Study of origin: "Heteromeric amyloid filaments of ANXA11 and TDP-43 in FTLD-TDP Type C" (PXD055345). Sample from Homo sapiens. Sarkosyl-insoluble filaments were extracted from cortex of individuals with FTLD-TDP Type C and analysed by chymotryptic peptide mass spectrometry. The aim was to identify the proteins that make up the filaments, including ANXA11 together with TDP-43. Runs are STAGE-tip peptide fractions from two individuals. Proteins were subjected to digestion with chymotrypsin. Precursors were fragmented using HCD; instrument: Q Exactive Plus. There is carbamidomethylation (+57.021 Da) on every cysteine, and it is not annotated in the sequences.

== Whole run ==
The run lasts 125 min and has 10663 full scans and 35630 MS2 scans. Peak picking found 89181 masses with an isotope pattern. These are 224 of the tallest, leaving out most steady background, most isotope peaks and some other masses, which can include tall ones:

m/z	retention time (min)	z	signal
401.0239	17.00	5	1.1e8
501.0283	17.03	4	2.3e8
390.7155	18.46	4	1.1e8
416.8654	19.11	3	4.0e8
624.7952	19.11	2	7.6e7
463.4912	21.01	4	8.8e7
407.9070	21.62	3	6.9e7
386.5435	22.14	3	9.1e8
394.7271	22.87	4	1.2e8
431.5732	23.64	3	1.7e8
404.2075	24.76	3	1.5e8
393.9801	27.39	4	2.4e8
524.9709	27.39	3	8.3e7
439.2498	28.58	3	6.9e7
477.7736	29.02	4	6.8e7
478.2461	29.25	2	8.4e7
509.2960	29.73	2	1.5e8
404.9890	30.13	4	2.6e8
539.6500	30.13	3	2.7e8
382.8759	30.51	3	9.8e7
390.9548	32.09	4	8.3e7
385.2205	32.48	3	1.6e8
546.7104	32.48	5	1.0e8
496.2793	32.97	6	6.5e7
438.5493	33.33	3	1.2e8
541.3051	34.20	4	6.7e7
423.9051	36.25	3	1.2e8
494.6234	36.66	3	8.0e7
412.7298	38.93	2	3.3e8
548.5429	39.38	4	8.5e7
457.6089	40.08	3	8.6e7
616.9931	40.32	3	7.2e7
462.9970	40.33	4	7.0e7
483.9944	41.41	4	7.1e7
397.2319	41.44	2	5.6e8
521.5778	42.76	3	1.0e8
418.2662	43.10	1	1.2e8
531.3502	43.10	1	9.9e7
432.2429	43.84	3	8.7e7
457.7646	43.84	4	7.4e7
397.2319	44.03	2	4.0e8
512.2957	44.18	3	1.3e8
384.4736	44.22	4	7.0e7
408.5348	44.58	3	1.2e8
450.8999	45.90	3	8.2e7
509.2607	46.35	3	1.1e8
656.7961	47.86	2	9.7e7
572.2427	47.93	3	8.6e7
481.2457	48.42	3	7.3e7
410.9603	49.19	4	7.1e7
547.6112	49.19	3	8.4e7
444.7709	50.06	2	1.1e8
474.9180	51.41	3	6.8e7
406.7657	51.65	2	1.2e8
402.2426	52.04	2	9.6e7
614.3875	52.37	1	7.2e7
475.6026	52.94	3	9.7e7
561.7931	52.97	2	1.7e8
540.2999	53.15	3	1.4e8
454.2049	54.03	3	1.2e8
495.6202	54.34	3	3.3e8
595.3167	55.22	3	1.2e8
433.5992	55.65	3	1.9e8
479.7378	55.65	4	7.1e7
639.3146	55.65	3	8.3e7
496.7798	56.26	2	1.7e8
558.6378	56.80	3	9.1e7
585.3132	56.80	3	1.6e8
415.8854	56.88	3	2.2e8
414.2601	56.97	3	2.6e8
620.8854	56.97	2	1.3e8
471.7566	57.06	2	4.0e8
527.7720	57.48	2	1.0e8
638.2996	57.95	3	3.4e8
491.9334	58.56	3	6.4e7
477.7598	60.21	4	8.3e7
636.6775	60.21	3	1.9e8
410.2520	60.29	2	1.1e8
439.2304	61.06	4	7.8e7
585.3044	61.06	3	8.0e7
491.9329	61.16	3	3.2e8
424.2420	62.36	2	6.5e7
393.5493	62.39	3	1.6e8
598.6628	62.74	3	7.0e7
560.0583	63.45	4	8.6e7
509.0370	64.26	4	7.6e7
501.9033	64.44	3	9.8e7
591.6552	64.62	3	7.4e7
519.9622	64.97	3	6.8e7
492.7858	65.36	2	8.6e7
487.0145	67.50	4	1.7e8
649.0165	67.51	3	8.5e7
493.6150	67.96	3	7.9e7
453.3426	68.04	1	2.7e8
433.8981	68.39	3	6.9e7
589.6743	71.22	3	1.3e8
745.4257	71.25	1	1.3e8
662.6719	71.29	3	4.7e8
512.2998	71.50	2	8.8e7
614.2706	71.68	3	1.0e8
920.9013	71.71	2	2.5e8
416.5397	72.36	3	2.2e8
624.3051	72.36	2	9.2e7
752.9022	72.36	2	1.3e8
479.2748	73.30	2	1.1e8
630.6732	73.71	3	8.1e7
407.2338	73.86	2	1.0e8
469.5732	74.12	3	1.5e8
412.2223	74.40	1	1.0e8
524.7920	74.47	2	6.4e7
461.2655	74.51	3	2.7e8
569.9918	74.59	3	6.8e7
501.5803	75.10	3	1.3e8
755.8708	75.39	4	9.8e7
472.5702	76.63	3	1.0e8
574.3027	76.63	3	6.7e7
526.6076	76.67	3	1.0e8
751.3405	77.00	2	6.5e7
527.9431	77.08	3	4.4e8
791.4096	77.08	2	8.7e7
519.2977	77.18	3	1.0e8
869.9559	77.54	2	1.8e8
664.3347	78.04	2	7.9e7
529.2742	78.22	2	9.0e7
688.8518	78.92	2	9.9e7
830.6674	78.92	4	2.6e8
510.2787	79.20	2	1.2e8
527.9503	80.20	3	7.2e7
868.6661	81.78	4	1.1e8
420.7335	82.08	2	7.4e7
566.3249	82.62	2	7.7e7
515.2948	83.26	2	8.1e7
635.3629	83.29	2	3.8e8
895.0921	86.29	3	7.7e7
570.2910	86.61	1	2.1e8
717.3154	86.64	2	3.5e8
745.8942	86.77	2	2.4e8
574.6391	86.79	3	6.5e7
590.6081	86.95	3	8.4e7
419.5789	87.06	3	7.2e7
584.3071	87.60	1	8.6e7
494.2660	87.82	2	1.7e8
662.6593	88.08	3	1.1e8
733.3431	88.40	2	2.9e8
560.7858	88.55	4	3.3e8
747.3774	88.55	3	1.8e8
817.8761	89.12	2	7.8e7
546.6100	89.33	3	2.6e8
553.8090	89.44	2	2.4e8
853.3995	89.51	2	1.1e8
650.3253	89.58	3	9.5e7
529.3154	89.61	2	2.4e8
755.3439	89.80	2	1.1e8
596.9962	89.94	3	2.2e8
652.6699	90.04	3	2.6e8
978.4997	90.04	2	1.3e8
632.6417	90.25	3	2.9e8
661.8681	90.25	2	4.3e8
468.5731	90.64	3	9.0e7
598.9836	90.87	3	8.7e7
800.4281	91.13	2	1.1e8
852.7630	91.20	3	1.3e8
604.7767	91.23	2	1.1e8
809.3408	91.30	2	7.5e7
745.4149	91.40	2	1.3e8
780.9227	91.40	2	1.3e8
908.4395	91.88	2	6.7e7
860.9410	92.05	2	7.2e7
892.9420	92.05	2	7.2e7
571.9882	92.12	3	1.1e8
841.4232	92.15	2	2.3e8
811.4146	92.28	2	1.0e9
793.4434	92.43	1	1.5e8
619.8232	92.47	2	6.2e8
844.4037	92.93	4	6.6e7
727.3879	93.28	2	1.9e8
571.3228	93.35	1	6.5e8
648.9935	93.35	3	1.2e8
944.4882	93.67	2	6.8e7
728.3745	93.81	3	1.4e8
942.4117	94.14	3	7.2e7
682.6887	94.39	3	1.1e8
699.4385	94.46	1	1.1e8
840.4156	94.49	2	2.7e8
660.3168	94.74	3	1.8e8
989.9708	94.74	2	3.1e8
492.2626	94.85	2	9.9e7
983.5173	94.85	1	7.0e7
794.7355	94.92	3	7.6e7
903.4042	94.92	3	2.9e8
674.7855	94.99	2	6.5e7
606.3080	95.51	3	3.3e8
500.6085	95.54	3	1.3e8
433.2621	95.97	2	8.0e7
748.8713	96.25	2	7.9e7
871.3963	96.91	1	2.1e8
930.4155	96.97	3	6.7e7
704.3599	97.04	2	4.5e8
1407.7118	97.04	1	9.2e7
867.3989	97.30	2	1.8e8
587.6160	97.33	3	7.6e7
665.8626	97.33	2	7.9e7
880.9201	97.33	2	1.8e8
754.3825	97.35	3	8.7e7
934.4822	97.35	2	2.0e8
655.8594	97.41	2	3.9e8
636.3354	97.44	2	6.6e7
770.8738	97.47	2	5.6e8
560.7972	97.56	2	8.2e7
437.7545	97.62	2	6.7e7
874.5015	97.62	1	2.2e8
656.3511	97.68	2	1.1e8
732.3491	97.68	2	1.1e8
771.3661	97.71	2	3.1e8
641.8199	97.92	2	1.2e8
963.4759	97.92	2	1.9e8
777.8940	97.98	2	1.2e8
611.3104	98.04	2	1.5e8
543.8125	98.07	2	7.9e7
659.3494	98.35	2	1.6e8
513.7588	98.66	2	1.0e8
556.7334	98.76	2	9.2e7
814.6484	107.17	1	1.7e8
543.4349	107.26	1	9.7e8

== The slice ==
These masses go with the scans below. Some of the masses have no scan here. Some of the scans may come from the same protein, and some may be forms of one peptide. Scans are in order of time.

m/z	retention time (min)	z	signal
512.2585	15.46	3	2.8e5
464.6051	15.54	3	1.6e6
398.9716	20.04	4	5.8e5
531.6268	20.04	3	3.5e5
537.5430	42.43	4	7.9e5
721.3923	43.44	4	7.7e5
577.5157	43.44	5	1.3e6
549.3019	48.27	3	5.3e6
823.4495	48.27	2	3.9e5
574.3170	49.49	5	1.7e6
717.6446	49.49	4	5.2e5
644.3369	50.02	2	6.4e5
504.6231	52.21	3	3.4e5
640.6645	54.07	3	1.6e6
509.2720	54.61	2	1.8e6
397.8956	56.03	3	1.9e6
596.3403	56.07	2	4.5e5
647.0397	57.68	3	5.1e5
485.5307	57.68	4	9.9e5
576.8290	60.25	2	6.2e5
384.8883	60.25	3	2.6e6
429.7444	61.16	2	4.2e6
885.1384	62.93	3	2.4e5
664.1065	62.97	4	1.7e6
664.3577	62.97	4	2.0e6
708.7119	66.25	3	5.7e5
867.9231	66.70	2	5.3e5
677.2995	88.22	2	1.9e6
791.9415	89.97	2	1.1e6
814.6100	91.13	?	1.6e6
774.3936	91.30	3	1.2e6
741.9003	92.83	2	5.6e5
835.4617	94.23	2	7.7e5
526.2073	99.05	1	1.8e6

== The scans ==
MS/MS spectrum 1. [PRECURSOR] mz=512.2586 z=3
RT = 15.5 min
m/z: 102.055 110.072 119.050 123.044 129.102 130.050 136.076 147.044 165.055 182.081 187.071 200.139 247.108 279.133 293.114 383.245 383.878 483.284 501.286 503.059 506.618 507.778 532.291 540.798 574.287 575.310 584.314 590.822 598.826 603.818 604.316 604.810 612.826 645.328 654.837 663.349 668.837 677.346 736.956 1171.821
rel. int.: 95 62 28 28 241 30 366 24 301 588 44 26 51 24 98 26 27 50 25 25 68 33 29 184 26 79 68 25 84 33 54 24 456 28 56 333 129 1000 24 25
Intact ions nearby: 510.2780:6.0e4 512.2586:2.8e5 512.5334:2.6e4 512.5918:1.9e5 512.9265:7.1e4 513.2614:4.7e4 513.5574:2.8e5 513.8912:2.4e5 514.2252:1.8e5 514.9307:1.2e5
First choice: RINKPRAEDSGEY (confidence 99%)
Protein: Neuroplastin (NPTN, Q9Y639)
Assigned peaks: {"182.08": "y1", "383.25": "b6(2+)", "483.28": "b8(2+)", "540.80": "b9(2+)", "584.31": "b10(2+)", "612.83": "b11(2+)", "677.35": "b12(2+)", "293.11": "y2-18", "575.31": "b10-18(2+)", "603.82": "b11-18(2+)", "604.32": "b11-17(2+)", "668.84": "b12-17(2+)", "187.07": "GE internal", "102.06": "imm. E", "136.08": "imm. Y"}

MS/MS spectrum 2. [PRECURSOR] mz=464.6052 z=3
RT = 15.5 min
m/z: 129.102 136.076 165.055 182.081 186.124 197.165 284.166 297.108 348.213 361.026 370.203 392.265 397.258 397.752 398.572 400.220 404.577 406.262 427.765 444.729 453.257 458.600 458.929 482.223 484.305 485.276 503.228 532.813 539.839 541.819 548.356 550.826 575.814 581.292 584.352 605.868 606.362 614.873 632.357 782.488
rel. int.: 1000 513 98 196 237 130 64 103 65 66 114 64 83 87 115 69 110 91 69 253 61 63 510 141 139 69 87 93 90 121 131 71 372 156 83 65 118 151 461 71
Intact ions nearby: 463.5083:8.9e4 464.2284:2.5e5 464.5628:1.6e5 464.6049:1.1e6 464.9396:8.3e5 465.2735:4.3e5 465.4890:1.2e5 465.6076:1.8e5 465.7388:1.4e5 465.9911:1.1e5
First choice: KIARDKVVGKDY (confidence 99%)
Protein: F-actin-capping protein subunit beta (CAPZB, P47756)
Assigned peaks: {"182.08": "y1", "297.11": "y2", "482.22": "y4", "581.29": "y5", "575.81": "y10(2+)", "632.36": "y11(2+)", "584.35": "b5", "406.26": "b7(2+)", "484.31": "b9(2+)", "548.36": "b10(2+)", "605.87": "b11(2+)", "284.17": "b5-17(2+)", "348.21": "b6-17(2+)", "397.26": "b7-18(2+)", "397.75": "b7-17(2+)", "539.84": "b10-17(2+)", "458.60": "prec-18(3+)", "458.93": "prec-17(3+)", "186.12": "GK internal", "400.22": "VGKD internal", "136.08": "imm. Y"}

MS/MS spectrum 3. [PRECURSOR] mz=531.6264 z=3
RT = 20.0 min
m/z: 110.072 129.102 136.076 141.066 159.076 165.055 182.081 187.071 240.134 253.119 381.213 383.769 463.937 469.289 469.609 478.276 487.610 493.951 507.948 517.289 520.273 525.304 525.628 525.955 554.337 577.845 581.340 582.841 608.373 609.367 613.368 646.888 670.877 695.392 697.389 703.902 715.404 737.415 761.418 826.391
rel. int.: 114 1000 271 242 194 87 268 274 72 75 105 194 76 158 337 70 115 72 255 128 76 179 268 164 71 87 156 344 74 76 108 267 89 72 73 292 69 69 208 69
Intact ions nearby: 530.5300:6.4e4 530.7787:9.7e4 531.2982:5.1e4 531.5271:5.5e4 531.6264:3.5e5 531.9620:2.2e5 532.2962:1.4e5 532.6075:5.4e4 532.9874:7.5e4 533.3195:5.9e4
First choice: ADGNEKKLEKVKAY (confidence 99%)
Protein: 14-3-3 protein eta (YWHAH, Q04917)
Assigned peaks: {"182.08": "y1", "253.12": "y2", "381.21": "y3", "608.37": "y5", "737.42": "y6", "703.90": "y12(2+)", "761.42": "y13(2+)", "507.95": "y13(3+)", "187.07": "b2", "670.88": "b12(2+)", "609.37": "y10-18(2+)", "695.39": "y12-17(2+)", "697.39": "b13-18(2+)", "159.08": "a2", "525.63": "prec-18(3+)", "525.96": "prec-17(3+)", "136.08": "imm. Y"}

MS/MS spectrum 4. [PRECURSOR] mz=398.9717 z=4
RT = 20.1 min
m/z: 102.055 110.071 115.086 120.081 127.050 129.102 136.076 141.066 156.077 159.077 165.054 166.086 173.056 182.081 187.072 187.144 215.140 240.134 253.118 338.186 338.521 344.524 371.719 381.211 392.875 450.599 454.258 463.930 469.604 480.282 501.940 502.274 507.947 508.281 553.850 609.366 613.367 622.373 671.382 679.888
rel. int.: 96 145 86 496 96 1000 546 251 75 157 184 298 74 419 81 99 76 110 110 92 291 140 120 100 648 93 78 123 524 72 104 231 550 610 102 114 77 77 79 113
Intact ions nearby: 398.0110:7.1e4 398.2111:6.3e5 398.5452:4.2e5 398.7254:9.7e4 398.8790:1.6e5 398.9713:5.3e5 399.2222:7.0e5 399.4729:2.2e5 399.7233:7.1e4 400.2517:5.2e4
The same neutral mass as scan 3, at another charge and at about the same time. Shared peaks include that scan's b2, y1, y2, y3 and y13(3+).
First choice: ADGNEKKLEKVKAY (confidence 99%)
Protein: 14-3-3 protein eta (YWHAH, Q04917)
Assigned peaks: {"182.08": "y1", "253.12": "y2", "381.21": "y3", "480.28": "y4", "553.85": "y9(2+)", "450.60": "y11(3+)", "469.60": "y12(3+)", "507.95": "y13(3+)", "187.07": "b2", "609.37": "y10-18(2+)", "159.08": "a2", "102.06": "imm. E", "136.08": "imm. Y", "508.28": "y13(3+) iso1"}

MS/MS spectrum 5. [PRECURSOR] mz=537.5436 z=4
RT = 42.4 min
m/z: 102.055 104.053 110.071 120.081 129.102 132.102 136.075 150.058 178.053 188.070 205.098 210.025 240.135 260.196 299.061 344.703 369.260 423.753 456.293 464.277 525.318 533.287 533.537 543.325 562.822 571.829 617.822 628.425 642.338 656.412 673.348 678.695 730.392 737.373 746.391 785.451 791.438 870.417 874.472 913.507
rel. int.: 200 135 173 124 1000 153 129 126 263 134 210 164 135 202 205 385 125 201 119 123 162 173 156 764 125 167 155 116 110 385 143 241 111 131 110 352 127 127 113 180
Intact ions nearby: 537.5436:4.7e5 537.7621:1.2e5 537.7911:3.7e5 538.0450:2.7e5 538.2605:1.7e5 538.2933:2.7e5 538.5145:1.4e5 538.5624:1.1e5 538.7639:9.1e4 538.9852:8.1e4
First choice: RVISSIEQKTMADGNEKKL (confidence 99%)
Protein: 14-3-3 protein eta (YWHAH, Q04917)
Assigned peaks: {"132.10": "y1", "260.20": "y2", "344.70": "y6(2+)", "874.47": "y8", "617.82": "y11(2+)", "369.26": "b3", "456.29": "b4", "543.33": "b5", "656.41": "b6", "785.45": "b7", "913.51": "b8", "571.83": "b10(2+)", "730.39": "b13(2+)", "673.35": "y12-17(2+)", "737.37": "y13-18(2+)", "120.08": "b2-17(2+)", "525.32": "b5-18", "562.82": "b10-18(2+)", "533.29": "prec-17(4+)", "102.06": "imm. E", "104.05": "imm. M", "533.54": "prec-17(4+) iso1"}

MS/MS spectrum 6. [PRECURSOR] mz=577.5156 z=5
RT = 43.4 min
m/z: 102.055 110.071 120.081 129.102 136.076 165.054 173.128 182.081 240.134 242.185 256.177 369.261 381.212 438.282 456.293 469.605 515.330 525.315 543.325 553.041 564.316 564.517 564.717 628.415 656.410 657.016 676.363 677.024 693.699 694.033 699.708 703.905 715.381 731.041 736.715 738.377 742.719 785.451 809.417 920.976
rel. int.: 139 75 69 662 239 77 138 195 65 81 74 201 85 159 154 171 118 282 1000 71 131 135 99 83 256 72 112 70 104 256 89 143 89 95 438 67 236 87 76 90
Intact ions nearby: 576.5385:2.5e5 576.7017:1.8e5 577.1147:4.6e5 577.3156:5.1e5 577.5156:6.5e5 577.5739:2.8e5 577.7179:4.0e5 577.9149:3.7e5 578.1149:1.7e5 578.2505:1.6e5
First choice: RVISSIEQKTM(+15.99)ADGNEKKLEKVKAY with an M+2 precursor (confidence 90%)
Protein: 14-3-3 protein eta (YWHAH, Q04917)
Assigned peaks: {"182.08": "y1", "381.21": "y3", "703.91": "y12(2+)", "469.61": "y12(3+)", "920.98": "y16(2+)", "657.02": "y17(3+)", "699.71": "y18(3+)", "742.72": "y19(3+)", "809.42": "y21(3+)", "256.18": "b2", "369.26": "b3", "456.29": "b4", "543.33": "b5", "656.41": "b6", "785.45": "b7", "738.38": "b13(2+)", "438.28": "b4-18", "525.32": "b5-18", "515.33": "a5", "628.42": "a6", "564.32": "prec-64(5+)", "242.19": "KL internal", "102.06": "imm. E", "136.08": "imm. Y", "564.52": "prec-64(5+) iso1", "564.72": "prec-64(5+) iso2"}

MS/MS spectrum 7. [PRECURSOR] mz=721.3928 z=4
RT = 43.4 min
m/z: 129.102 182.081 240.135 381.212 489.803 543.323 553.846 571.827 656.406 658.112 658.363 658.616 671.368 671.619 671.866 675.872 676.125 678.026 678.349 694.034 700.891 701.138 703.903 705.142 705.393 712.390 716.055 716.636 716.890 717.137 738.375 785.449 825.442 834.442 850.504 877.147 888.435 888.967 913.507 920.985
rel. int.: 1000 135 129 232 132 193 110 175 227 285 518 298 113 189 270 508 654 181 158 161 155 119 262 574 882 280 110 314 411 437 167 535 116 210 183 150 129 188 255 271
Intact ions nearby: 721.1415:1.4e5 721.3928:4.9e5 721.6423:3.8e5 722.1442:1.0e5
First choice: RVISSIEQKTM(+15.99)ADGNEKKLEKVKAY with an M+1 precursor (confidence 99%)
Protein: 14-3-3 protein eta (YWHAH, Q04917)
Assigned peaks: {"182.08": "y1", "381.21": "y3", "850.50": "y7", "489.80": "y8(2+)", "553.85": "y9(2+)", "703.90": "y12(2+)", "920.99": "y16(2+)", "543.32": "b5", "656.41": "b6", "785.45": "b7", "913.51": "b8", "571.83": "b10(2+)", "738.38": "b13(2+)", "888.44": "b16(2+)", "678.03": "b18(3+)", "834.44": "b22(3+)", "877.15": "b23(3+)", "671.87": "b12-18(2+)", "705.14": "prec-64(4+)", "716.64": "prec-18(4+)", "716.89": "prec-17(4+)", "705.39": "prec-64(4+) iso1", "717.14": "prec-17(4+) iso1"}

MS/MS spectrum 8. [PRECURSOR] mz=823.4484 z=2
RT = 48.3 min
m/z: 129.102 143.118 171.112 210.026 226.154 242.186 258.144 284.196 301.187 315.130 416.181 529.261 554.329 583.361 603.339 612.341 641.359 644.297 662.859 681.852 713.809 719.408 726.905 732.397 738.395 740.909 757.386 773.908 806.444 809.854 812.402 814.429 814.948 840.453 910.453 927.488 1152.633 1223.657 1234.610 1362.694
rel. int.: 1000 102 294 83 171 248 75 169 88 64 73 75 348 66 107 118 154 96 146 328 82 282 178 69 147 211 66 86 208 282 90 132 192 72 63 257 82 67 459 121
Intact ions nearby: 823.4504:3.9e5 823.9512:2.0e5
First choice: VAIKGNQESPKATGVF (confidence 99%)
Protein: Fibronectin (FN1, P02751)
Assigned peaks: {"719.41": "y7", "806.44": "y8", "1234.61": "y12", "1362.69": "y13", "681.85": "y13(2+)", "738.40": "y14(2+)", "773.91": "y15(2+)", "171.11": "b2", "284.20": "b3", "583.36": "b6", "840.45": "b8", "927.49": "b9", "1152.63": "b11", "1223.66": "b12", "612.34": "b12(2+)", "662.86": "b13(2+)", "740.91": "b15(2+)", "910.45": "b9-17", "603.34": "b12-18(2+)", "732.40": "b15-17(2+)", "143.12": "a2", "814.43": "prec-18(2+)", "226.15": "PK internal", "242.19": "IK internal", "258.14": "TGV internal", "301.19": "KAT internal", "554.33": "PKATGV internal"}

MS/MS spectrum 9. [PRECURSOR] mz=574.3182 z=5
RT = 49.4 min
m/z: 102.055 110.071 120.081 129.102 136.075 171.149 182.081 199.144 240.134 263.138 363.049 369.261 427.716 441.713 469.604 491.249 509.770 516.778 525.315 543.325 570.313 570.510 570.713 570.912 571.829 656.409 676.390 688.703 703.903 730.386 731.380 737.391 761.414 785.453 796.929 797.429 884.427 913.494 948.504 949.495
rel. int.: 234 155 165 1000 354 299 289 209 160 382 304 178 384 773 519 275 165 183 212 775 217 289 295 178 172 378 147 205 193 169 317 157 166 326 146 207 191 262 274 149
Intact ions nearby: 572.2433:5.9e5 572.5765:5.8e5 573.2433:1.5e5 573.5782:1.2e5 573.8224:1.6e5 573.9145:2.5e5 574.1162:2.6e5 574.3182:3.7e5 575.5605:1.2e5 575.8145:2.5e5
First choice: RVISSIEQKTMADGNEKKLEKVKAY with an M+2 precursor (confidence 90%)
Protein: 14-3-3 protein eta (YWHAH, Q04917)
Assigned peaks: {"182.08": "y1", "703.90": "y12(2+)", "469.60": "y12(3+)", "761.41": "y13(2+)", "796.93": "y14(2+)", "737.39": "y19(3+)", "369.26": "b3", "543.33": "b5", "656.41": "b6", "785.45": "b7", "571.83": "b10(2+)", "730.39": "b13(2+)", "120.08": "b2-17(2+)", "525.32": "b5-18", "570.31": "prec-18(5+)", "570.51": "prec-17(5+)", "102.06": "imm. E", "136.08": "imm. Y", "570.71": "prec-17(5+) iso1", "570.91": "prec-17(5+) iso2", "797.43": "y14(2+) iso1"}

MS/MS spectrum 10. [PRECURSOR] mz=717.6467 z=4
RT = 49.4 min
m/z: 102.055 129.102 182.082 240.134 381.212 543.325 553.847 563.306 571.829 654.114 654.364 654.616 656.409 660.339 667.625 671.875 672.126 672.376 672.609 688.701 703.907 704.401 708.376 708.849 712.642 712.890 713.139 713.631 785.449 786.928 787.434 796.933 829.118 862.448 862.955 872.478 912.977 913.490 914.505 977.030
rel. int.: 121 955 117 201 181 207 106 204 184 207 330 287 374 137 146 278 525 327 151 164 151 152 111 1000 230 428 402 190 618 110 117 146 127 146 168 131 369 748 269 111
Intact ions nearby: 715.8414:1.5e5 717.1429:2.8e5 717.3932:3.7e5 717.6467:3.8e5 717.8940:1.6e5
First choice: RVISSIEQKTMADGNEKKLEKVKAY with an M+2 precursor (confidence 90%)
Protein: 14-3-3 protein eta (YWHAH, Q04917)
Assigned peaks: {"182.08": "y1", "381.21": "y3", "553.85": "y9(2+)", "703.91": "y12(2+)", "796.93": "y14(2+)", "862.45": "y15(2+)", "912.98": "y16(2+)", "977.03": "y17(2+)", "543.33": "b5", "656.41": "b6", "785.45": "b7", "571.83": "b10(2+)", "829.12": "b22(3+)", "712.64": "prec-18(4+)", "712.89": "prec-17(4+)", "102.06": "imm. E", "713.14": "prec-17(4+) iso1", "862.96": "y15(2+) iso1"}

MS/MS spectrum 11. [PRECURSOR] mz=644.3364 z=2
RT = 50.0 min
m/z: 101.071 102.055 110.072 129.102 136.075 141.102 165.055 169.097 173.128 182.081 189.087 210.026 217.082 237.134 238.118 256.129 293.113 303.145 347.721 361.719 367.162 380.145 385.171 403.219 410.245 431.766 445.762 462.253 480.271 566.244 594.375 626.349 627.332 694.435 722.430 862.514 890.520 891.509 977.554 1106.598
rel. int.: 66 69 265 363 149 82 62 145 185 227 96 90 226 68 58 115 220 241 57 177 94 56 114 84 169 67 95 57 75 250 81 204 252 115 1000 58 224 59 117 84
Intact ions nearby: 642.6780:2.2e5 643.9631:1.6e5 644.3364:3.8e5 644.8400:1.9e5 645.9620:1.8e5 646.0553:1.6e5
First choice: PLRNLQPASEY (confidence 99%)
Protein: Fibronectin (FN1, P02751)
Assigned peaks: {"182.08": "y1", "566.24": "y5", "594.38": "b5", "722.43": "b6", "361.72": "b6(2+)", "410.25": "b7(2+)", "890.52": "b8", "445.76": "b8(2+)", "977.55": "b9", "1106.60": "b10", "293.11": "y2-18", "380.15": "y3-18", "480.27": "b9-18(2+)", "694.44": "a6", "141.10": "PA-28 internal", "169.10": "PA internal", "189.09": "SE-28 internal", "217.08": "SE internal", "238.12": "PAS-18 internal", "256.13": "PAS internal", "385.17": "PASE internal", "101.07": "imm. Q", "102.06": "imm. E", "136.08": "imm. Y"}

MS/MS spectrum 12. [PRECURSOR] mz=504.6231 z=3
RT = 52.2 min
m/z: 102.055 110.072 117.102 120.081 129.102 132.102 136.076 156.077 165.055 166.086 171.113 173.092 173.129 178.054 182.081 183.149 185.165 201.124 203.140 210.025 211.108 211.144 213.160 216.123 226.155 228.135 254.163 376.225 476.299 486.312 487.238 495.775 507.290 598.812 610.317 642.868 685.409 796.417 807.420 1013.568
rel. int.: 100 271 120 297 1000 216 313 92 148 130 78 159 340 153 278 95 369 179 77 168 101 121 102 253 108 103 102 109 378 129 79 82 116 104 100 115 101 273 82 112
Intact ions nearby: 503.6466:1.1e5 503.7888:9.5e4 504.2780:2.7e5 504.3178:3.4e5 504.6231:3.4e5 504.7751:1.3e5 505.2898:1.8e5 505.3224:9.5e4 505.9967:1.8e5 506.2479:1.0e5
First choice: VQTAVTNIDRPKGL (confidence 90%)
Protein: Fibronectin (FN1, P02751)
Assigned peaks: {"132.10": "y1", "1013.57": "y9", "507.29": "y9(2+)", "642.87": "y12(2+)", "228.14": "b2", "171.11": "y2-18", "211.11": "b2-17"}

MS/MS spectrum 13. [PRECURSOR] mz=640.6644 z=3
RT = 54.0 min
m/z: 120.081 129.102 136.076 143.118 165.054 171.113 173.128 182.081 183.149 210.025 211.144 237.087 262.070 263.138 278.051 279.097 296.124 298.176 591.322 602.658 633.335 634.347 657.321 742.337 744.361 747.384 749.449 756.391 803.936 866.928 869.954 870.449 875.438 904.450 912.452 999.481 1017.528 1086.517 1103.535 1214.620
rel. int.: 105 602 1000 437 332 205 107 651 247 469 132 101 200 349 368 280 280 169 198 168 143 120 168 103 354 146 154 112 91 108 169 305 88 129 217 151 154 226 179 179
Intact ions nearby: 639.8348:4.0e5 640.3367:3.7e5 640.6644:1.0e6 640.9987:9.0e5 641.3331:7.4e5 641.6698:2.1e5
First choice: AVTGRGDSPASSKPISINY (confidence 99%)
Protein: Fibronectin (FN1, P02751)
Assigned peaks: {"182.08": "y1", "296.12": "y2", "875.44": "y17(2+)", "171.11": "b2", "657.32": "b7", "744.36": "b8", "912.45": "b10", "999.48": "b11", "1086.52": "b12", "1214.62": "b13", "756.39": "b16(2+)", "869.95": "b18(2+)", "279.10": "y2-17", "866.93": "y17-17(2+)", "263.14": "b6-17(2+)", "747.38": "b16-18(2+)", "803.94": "b17-18(2+)", "143.12": "a2", "183.15": "PI-28 internal", "211.14": "PI internal", "298.18": "PIS internal", "136.08": "imm. Y", "870.45": "b18(2+) iso1"}

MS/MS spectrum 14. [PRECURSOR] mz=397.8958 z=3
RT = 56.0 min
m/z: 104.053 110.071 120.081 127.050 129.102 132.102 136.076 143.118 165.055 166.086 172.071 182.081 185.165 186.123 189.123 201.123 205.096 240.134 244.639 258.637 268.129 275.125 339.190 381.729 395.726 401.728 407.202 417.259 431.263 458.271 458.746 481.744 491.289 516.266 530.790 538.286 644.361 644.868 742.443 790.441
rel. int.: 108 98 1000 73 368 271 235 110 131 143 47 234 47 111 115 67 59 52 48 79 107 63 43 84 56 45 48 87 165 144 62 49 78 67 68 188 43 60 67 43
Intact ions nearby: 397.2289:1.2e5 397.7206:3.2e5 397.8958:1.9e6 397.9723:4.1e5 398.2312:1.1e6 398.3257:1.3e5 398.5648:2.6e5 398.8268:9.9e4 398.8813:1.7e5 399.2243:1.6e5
First choice: FGKTKDIVNGL (confidence 90%)
Protein: F-actin-capping protein subunit beta (CAPZB, P47756)
Assigned peaks: {"132.10": "y1", "189.12": "y2", "205.10": "b2", "790.44": "b7", "395.73": "b7(2+)", "530.79": "b10(2+)", "120.08": "imm. F"}

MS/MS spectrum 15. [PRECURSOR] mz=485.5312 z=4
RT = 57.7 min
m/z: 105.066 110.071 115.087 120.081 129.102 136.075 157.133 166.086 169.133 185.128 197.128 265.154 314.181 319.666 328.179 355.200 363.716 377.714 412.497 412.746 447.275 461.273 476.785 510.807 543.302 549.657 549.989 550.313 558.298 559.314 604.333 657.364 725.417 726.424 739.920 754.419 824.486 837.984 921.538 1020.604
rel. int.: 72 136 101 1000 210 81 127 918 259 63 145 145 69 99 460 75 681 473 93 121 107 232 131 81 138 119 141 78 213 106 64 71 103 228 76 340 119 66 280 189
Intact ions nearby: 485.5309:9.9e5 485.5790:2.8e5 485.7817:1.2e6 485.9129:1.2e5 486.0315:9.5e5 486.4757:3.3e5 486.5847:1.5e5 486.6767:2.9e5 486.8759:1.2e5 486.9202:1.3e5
First choice: KRGSEPVPEKKLEPVVF (confidence 90%)
Protein: Stromal membrane-associated protein 2 (SMAP2, Q8WU79)
Assigned peaks: {"166.09": "y1", "265.15": "y2", "461.27": "y4", "604.33": "y16(3+)", "558.30": "b5", "328.18": "b6(2+)", "754.42": "b7", "377.71": "b7(2+)", "739.92": "b13(2+)", "837.98": "b15(2+)", "319.67": "b6-17(2+)", "726.42": "a7", "169.13": "PV-28 internal", "197.13": "PV internal", "355.20": "PEK internal", "725.42": "PEKKLE internal", "120.08": "imm. F"}

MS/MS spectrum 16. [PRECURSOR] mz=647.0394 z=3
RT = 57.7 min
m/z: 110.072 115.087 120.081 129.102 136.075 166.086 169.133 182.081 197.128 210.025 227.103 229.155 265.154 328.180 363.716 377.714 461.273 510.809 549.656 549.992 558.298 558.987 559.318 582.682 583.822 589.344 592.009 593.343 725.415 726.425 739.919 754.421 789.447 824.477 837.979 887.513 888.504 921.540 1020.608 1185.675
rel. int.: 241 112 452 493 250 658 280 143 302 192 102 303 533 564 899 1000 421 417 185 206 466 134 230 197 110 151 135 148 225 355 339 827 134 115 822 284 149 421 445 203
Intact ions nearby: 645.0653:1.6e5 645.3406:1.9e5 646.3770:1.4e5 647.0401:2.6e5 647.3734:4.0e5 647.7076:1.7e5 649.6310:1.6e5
The same neutral mass as scan 15, in a different charge state and at about the same time. Shared peaks include scan 15's b6(2+), b7, b7(2+), b13(2+), b15(2+), y1, y2 and y4.
First choice: KRGSEPVPEKKLEPVVF (confidence 90%)
Protein: Stromal membrane-associated protein 2 (SMAP2, Q8WU79)
Assigned peaks: {"166.09": "y1", "265.15": "y2", "461.27": "y4", "1185.68": "y10", "593.34": "y10(2+)", "558.30": "b5", "328.18": "b6(2+)", "754.42": "b7", "377.71": "b7(2+)", "739.92": "b13(2+)", "837.98": "b15(2+)", "887.51": "b16(2+)", "726.43": "a7", "169.13": "PV-28 internal", "197.13": "PV internal", "227.10": "EP internal", "725.42": "PEKKLE internal", "120.08": "imm. F"}

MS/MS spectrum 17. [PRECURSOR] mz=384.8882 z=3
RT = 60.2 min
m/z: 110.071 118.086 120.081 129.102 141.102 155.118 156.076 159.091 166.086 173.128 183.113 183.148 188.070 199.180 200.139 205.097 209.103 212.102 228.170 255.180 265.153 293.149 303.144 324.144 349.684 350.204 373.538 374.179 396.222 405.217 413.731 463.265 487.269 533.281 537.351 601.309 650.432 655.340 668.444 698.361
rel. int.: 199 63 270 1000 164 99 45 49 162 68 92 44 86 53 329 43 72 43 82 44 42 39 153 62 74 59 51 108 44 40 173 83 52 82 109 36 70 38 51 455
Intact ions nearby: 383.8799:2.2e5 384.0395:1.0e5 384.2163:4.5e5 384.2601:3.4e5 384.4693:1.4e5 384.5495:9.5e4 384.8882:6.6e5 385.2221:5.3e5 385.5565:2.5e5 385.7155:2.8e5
First choice: NIVKPNIAHF (confidence 99%)
Protein: Phosphatidate cytidylyltransferase, mitochondrial (TAMM41, Q96BW9)
Assigned peaks: {"166.09": "y1", "303.14": "y2", "374.18": "y3", "487.27": "y4", "601.31": "y5", "698.36": "y6", "349.68": "y6(2+)", "413.73": "y7(2+)", "463.27": "y8(2+)", "405.22": "y7-17(2+)", "200.14": "a2", "209.10": "AH internal", "212.10": "PN internal", "228.17": "VK internal", "396.22": "PNIA internal", "533.28": "PNIAH internal", "110.07": "imm. H", "120.08": "imm. F"}

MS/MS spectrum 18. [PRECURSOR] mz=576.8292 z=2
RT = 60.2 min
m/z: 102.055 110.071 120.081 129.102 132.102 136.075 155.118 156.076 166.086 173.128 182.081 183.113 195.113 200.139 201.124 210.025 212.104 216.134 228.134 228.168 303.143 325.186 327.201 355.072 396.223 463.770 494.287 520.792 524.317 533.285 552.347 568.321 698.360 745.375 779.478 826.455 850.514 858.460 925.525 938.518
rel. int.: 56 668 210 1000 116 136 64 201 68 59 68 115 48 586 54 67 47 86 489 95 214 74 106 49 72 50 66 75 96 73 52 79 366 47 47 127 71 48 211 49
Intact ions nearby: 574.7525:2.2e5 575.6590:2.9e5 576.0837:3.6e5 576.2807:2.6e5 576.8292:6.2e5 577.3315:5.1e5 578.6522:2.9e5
The same neutral mass as scan 17, at another charge and at about the same time. Shared peaks include scan 17's y1, y2 and y6.
First choice: NIVKPNIAHF (confidence 99%)
Protein: Phosphatidate cytidylyltransferase, mitochondrial (TAMM41, Q96BW9)
Assigned peaks: {"166.09": "y1", "303.14": "y2", "698.36": "y6", "826.46": "y7", "925.53": "y8", "228.13": "b2", "327.20": "b3", "552.35": "b5", "779.48": "b7", "850.51": "b8", "494.29": "b9(2+)", "325.19": "b6-17(2+)", "200.14": "a2", "568.32": "prec-17(2+)", "212.10": "PN internal", "228.17": "VK internal", "396.22": "PNIA internal", "533.29": "PNIAH internal", "110.07": "imm. H", "120.08": "imm. F"}

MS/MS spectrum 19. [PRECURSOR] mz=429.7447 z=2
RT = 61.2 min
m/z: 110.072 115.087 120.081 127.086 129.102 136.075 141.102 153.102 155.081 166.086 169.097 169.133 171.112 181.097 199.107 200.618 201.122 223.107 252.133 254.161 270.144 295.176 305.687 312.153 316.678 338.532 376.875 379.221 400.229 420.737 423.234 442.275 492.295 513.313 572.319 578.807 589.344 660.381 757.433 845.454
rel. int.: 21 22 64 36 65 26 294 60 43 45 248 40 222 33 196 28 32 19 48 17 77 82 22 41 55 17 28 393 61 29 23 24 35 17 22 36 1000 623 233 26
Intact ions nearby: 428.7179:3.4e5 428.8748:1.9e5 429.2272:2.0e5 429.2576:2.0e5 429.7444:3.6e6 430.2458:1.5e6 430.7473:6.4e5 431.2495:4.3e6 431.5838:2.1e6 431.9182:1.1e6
First choice: TPAPRIGF (confidence 99%)
Protein: Fibronectin (FN1, P02751)
Assigned peaks: {"166.09": "y1", "223.11": "y2", "492.30": "y4", "589.34": "y5", "295.18": "y5(2+)", "660.38": "y6", "757.43": "y7", "379.22": "y7(2+)", "199.11": "b2", "270.14": "b3", "572.32": "y5-17", "181.10": "b2-18", "252.13": "b3-18", "171.11": "a2", "420.74": "prec-18(2+)", "141.10": "PA-28 internal", "169.10": "PA internal", "254.16": "PR internal", "120.08": "imm. F"}

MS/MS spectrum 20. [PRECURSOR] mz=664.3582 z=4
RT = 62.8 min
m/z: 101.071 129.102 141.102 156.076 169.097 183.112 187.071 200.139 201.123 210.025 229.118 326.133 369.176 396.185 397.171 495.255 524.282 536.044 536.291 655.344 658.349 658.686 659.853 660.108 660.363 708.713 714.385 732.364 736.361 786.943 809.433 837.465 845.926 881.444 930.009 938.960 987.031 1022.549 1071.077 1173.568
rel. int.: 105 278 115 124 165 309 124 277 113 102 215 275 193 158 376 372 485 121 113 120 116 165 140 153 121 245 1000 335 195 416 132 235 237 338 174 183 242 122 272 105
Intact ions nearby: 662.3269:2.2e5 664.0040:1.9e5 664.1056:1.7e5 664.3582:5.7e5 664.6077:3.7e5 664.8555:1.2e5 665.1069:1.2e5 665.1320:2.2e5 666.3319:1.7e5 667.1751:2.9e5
First choice: QVDAVPANGQTPIQRTIKPDVRSY with an M+1 precursor (confidence 90%)
Protein: Fibronectin (FN1, P02751)
Assigned peaks: {"524.28": "y4", "736.36": "y6", "786.94": "y13(2+)", "837.47": "y14(2+)", "930.01": "y16(2+)", "987.03": "y17(2+)", "1022.55": "y18(2+)", "1071.08": "y19(2+)", "714.39": "y19(3+)", "809.43": "y22(3+)", "326.13": "b3-17", "396.19": "b4-18", "397.17": "b4-17", "495.26": "b5-18", "101.07": "a1", "200.14": "a2", "659.85": "prec-17(4+)", "141.10": "PA-28 internal", "169.10": "PA internal", "187.07": "DA internal", "660.11": "prec-17(4+) iso1", "660.36": "prec-17(4+) iso2"}

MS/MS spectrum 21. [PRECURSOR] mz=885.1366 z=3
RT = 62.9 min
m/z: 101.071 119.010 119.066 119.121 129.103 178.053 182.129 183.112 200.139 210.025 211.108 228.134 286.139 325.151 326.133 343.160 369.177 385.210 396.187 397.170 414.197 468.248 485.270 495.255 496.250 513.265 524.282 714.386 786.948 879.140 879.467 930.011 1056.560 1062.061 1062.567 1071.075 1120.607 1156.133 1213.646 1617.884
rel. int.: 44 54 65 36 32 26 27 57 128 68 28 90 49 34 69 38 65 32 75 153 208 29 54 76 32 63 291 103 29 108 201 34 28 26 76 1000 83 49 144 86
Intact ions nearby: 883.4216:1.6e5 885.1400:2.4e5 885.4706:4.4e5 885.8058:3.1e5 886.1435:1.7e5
First choice: QVDAVPANGQTPIQRTIKPDVRSY (confidence 90%)
Protein: Fibronectin (FN1, P02751)
Assigned peaks: {"524.28": "y4", "786.95": "y13(2+)", "930.01": "y16(2+)", "1071.08": "y19(2+)", "1120.61": "y20(2+)", "1156.13": "y21(2+)", "1213.65": "y22(2+)", "228.13": "b2", "343.16": "b3", "414.20": "b4", "513.27": "b5", "1062.06": "y19-18(2+)", "1062.57": "y19-17(2+)", "211.11": "b2-17", "325.15": "b3-18", "326.13": "b3-17", "396.19": "b4-18", "397.17": "b4-17", "495.26": "b5-18", "1056.56": "b20-18(2+)", "101.07": "a1", "200.14": "a2", "485.27": "a5", "879.14": "prec-18(3+)", "879.47": "prec-17(3+)", "286.14": "VDA internal", "385.21": "VDAV internal"}

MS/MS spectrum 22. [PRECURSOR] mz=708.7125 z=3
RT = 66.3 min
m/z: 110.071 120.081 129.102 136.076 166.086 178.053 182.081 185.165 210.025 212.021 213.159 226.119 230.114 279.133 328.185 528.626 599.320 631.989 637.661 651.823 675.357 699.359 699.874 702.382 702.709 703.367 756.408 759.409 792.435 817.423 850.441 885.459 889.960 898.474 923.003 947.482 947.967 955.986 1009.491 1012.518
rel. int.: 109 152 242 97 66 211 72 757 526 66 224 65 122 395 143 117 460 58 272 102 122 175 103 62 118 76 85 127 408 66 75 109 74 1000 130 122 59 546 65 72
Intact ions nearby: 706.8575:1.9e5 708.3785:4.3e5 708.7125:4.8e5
First choice: VIDPDKRISVDEALRHPY with an M+1 precursor (confidence 90%)
Protein: Mitogen-activated protein kinase 9 (MAPK9, P45984)
Assigned peaks: {"182.08": "y1", "279.13": "y2", "756.41": "y6", "885.46": "y7", "792.44": "y13(2+)", "898.47": "y15(2+)", "599.32": "y15(3+)", "955.99": "y16(2+)", "637.66": "y16(3+)", "1012.52": "y17(2+)", "213.16": "b2", "328.19": "b3", "923.00": "b16(2+)", "889.96": "y15-17(2+)", "947.48": "y16-17(2+)", "675.36": "b12-18(2+)", "185.17": "a2", "702.38": "prec-18(3+)", "702.71": "prec-17(3+)", "110.07": "imm. H", "136.08": "imm. Y"}

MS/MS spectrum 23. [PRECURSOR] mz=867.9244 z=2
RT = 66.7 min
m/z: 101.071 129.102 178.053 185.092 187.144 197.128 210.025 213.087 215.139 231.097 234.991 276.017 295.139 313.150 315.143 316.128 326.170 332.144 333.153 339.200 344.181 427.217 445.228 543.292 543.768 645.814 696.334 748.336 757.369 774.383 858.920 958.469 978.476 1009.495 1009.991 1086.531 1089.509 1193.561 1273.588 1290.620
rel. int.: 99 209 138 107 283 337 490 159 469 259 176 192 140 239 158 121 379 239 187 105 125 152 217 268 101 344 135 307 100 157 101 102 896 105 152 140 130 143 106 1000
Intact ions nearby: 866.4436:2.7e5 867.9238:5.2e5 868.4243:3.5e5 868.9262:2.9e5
First choice: ITETPSQPNSHPIQW (confidence 99%)
Protein: Fibronectin (FN1, P02751)
Assigned peaks: {"333.15": "y2", "543.29": "y4", "978.48": "y8", "1193.56": "y10", "1290.62": "y11", "645.81": "y11(2+)", "696.33": "y12(2+)", "215.14": "b2", "344.18": "b3", "445.23": "b4", "757.37": "b7", "315.14": "y2-18", "316.13": "y2-17", "1089.51": "y9-17", "1273.59": "y11-17", "197.13": "b2-18", "326.17": "b3-18", "427.22": "b4-18", "187.14": "a2", "858.92": "prec-18(2+)", "185.09": "PS internal", "213.09": "TE-18 internal", "231.10": "TE internal", "295.14": "PSQ-18 internal", "313.15": "PSQ internal", "332.14": "TET internal", "339.20": "PIQ internal", "101.07": "imm. Q"}

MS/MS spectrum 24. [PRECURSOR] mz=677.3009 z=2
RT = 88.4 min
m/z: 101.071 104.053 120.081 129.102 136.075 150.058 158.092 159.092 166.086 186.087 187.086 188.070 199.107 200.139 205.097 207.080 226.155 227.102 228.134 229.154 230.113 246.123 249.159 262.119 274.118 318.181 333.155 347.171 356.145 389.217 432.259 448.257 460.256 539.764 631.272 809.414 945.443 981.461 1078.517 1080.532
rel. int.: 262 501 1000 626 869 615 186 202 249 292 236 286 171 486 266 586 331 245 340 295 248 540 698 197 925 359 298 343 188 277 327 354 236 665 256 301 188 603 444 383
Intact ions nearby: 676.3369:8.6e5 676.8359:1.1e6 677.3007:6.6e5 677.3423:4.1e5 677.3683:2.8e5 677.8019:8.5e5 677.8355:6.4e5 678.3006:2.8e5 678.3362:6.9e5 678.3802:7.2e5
First choice: NLTQMTQQMAGM (confidence 80%)
Protein: Stromal membrane-associated protein 2 (SMAP2, Q8WU79), if the peptide is right
Assigned peaks: {"150.06": "y1", "207.08": "y2", "228.13": "b2", "945.44": "b8", "200.14": "a2", "101.07": "imm. Q", "104.05": "imm. M"}

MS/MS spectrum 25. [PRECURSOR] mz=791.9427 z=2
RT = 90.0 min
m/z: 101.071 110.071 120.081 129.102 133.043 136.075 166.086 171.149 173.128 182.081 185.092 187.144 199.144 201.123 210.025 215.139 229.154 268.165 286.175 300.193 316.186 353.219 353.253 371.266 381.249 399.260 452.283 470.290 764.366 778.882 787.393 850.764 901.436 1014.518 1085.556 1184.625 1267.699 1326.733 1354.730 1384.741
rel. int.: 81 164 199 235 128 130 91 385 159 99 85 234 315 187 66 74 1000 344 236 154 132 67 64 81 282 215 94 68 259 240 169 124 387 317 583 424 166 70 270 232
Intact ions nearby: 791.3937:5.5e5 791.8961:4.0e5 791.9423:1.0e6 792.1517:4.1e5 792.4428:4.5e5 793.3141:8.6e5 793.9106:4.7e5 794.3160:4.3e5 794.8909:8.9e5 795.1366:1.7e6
First choice: VVSIVALNGREESPL (confidence 99%)
Protein: Fibronectin (FN1, P02751)
Assigned peaks: {"229.15": "y2", "316.19": "y3", "787.39": "y7", "901.44": "y8", "1014.52": "y9", "1085.56": "y10", "1184.63": "y11", "1384.74": "y13", "199.14": "b2", "286.18": "b3", "399.26": "b4", "1267.70": "b12", "1354.73": "b13", "268.17": "b3-18", "381.25": "b4-18", "171.15": "a2", "371.27": "a4", "1326.73": "a13", "173.13": "SI-28 internal", "185.09": "SP internal", "201.12": "SI internal", "300.19": "VSI internal"}

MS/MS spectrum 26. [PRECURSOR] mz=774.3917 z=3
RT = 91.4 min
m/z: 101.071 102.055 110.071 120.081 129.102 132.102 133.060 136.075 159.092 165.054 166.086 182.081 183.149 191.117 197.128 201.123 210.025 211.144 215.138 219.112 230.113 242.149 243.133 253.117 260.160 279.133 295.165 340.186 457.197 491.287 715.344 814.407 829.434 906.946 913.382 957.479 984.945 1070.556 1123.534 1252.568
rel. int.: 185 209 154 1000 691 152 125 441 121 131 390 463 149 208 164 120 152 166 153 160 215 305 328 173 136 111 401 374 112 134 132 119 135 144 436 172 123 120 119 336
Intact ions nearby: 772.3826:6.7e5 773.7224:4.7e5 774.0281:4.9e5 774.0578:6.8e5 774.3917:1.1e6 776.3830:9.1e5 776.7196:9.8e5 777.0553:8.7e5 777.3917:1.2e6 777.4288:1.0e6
First choice: KSQQGWLEIDKSPEGQFTQL with an M+2 precursor (confidence 80%) or KSQQGWLEIDKSPEGQ(+0.98)FTQL with an M+1 precursor (confidence 5%)
A deamidated peptide is hard to tell from a heavier isotope of the unmodified one.
Protein: Phosphatidate cytidylyltransferase, mitochondrial (TAMM41, Q96BW9)
Assigned peaks, taking the likeliest candidate: {"132.10": "y1", "260.16": "y2", "715.34": "b6", "957.48": "b8", "1070.56": "b9", "242.15": "y2-18", "243.13": "y2-17", "101.07": "imm. Q", "102.06": "imm. E", "120.08": "imm. F", "159.09": "imm. W"}

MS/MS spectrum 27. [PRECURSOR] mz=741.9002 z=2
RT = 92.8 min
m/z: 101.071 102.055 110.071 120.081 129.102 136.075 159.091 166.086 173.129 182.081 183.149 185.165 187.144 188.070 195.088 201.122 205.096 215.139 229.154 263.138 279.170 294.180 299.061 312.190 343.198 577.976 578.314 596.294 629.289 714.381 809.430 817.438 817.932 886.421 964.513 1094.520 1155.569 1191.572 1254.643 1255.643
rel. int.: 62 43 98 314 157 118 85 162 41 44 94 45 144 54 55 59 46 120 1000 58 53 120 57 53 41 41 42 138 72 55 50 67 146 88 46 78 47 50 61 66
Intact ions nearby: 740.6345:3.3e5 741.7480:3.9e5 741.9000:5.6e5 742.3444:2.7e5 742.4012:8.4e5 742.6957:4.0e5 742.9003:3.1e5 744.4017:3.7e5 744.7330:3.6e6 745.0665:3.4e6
First choice: WNQLDKADIAVPL (confidence 45%) or KAKAEREASPADLP (confidence 15%)
Another sequence also explains some of the peaks.
Protein: Microtubule-associated protein 6 (MAP6, Q96JE9), if the peptide is right
Assigned peaks, taking the likeliest candidate: {"229.15": "y2", "1155.57": "b10", "1254.64": "b11", "101.07": "imm. Q", "159.09": "imm. W", "1255.64": "b11 iso1"}

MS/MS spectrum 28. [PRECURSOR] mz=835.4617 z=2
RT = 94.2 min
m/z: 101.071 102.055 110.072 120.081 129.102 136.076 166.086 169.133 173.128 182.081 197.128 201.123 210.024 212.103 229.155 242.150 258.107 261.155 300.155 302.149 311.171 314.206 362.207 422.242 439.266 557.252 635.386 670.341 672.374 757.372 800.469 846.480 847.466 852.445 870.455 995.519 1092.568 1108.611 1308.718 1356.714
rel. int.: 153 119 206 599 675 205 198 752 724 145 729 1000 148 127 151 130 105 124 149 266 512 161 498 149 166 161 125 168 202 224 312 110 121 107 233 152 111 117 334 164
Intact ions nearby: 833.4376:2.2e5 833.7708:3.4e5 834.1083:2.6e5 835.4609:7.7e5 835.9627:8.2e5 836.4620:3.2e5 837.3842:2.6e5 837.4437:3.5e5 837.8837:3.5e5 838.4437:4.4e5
First choice: SLLGEEQIKPVNPVF (confidence 99%)
Protein: Geranylgeranyl transferase type-2 subunit beta (RABGGTB, P53611)
Assigned peaks: {"166.09": "y1", "362.21": "y3", "672.37": "y6", "800.47": "y7", "1356.71": "y12", "201.12": "b2", "314.21": "b3", "757.37": "b7", "870.46": "b8", "1308.72": "b12", "670.34": "y12-17(2+)", "852.45": "b8-18", "173.13": "a2", "169.13": "PV-28 internal", "197.13": "PV internal", "212.10": "NP internal", "242.15": "QI internal", "258.11": "EQ internal", "300.16": "LGE internal", "311.17": "PVN internal", "439.27": "KPVN internal", "101.07": "imm. Q", "102.06": "imm. E", "120.08": "imm. F"}

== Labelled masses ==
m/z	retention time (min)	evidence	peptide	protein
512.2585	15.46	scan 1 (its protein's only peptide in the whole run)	RINKPRAEDSGEY	NPTN (rests on one peptide)
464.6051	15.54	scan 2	KIARDKVVGKDY	CAPZB
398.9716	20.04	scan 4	ADGNEKKLEKVKAY	YWHAH
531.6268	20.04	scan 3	ADGNEKKLEKVKAY	YWHAH
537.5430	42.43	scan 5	RVISSIEQKTMADGNEKKL	YWHAH
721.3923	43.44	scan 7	RVISSIEQKTM(+15.99)ADGNEKKLEKVKAY with an M+1 precursor	YWHAH
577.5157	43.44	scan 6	RVISSIEQKTM(+15.99)ADGNEKKLEKVKAY with an M+2 precursor	YWHAH
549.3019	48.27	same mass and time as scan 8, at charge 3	VAIKGNQESPKATGVF	FN1
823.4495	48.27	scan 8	VAIKGNQESPKATGVF	FN1
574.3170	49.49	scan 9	RVISSIEQKTMADGNEKKLEKVKAY with an M+2 precursor	YWHAH
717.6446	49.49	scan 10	RVISSIEQKTMADGNEKKLEKVKAY with an M+2 precursor	YWHAH
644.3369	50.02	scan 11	PLRNLQPASEY	FN1
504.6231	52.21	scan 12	VQTAVTNIDRPKGL	FN1
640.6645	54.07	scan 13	AVTGRGDSPASSKPISINY	FN1
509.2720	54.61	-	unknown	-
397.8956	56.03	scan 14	FGKTKDIVNGL	CAPZB
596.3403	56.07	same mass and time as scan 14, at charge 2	FGKTKDIVNGL	CAPZB
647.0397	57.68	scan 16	KRGSEPVPEKKLEPVVF	SMAP2
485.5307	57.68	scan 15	KRGSEPVPEKKLEPVVF	SMAP2
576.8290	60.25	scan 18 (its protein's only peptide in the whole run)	NIVKPNIAHF	TAMM41 (rests on one peptide)
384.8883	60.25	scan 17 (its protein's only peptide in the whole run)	NIVKPNIAHF	TAMM41 (rests on one peptide)
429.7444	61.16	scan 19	TPAPRIGF	FN1
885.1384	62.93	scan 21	QVDAVPANGQTPIQRTIKPDVRSY	FN1
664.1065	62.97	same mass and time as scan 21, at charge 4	QVDAVPANGQTPIQRTIKPDVRSY	FN1
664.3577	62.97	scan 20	QVDAVPANGQTPIQRTIKPDVRSY with an M+1 precursor	FN1
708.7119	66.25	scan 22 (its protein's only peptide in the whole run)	VIDPDKRISVDEALRHPY with an M+1 precursor	MAPK9 (rests on one peptide)
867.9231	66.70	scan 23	ITETPSQPNSHPIQW	FN1
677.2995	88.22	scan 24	NLTQMTQQMAGM (uncertain)	SMAP2, if the peptide is right
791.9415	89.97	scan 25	VVSIVALNGREESPL	FN1
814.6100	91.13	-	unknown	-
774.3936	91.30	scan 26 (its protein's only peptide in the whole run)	KSQQGWLEIDKSPEGQFTQL with an M+2 precursor (uncertain)	TAMM41 (rests on one peptide)
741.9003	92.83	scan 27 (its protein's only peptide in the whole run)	WNQLDKADIAVPL (only a guess)	MAP6, if the peptide is right (rests on one peptide)
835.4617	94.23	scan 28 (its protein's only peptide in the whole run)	SLLGEEQIKPVNPVF	RABGGTB (rests on one peptide)
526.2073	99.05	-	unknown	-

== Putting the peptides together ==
- Scans 2 and 14: 2 peptides of F-actin-capping protein subunit beta (CAPZB, P47756). These scans cover residues 48-59 and 233-243 of its 272 residues.
- Scans 3, 4, 5, 6, 7, 9 and 10: 3 peptides of 14-3-3 protein eta (YWHAH, Q04917). These scans cover residues 61-85 of its 246 residues.
- Scans 8, 11, 12, 13, 19, 20, 21, 23 and 25: 8 peptides of Fibronectin (FN1, P02751). These scans cover residues 616-630, 1052-1062, 1067-1082, 1108-1115, 1516-1530, 1611-1629, 1716-1729 and 1936-1959 of its 2477 residues.
- Scans 17, 18 and 26: 2 peptides of Phosphatidate cytidylyltransferase, mitochondrial (TAMM41, Q96BW9). These scans cover residues 203-212 and 229-248 of its 452 residues.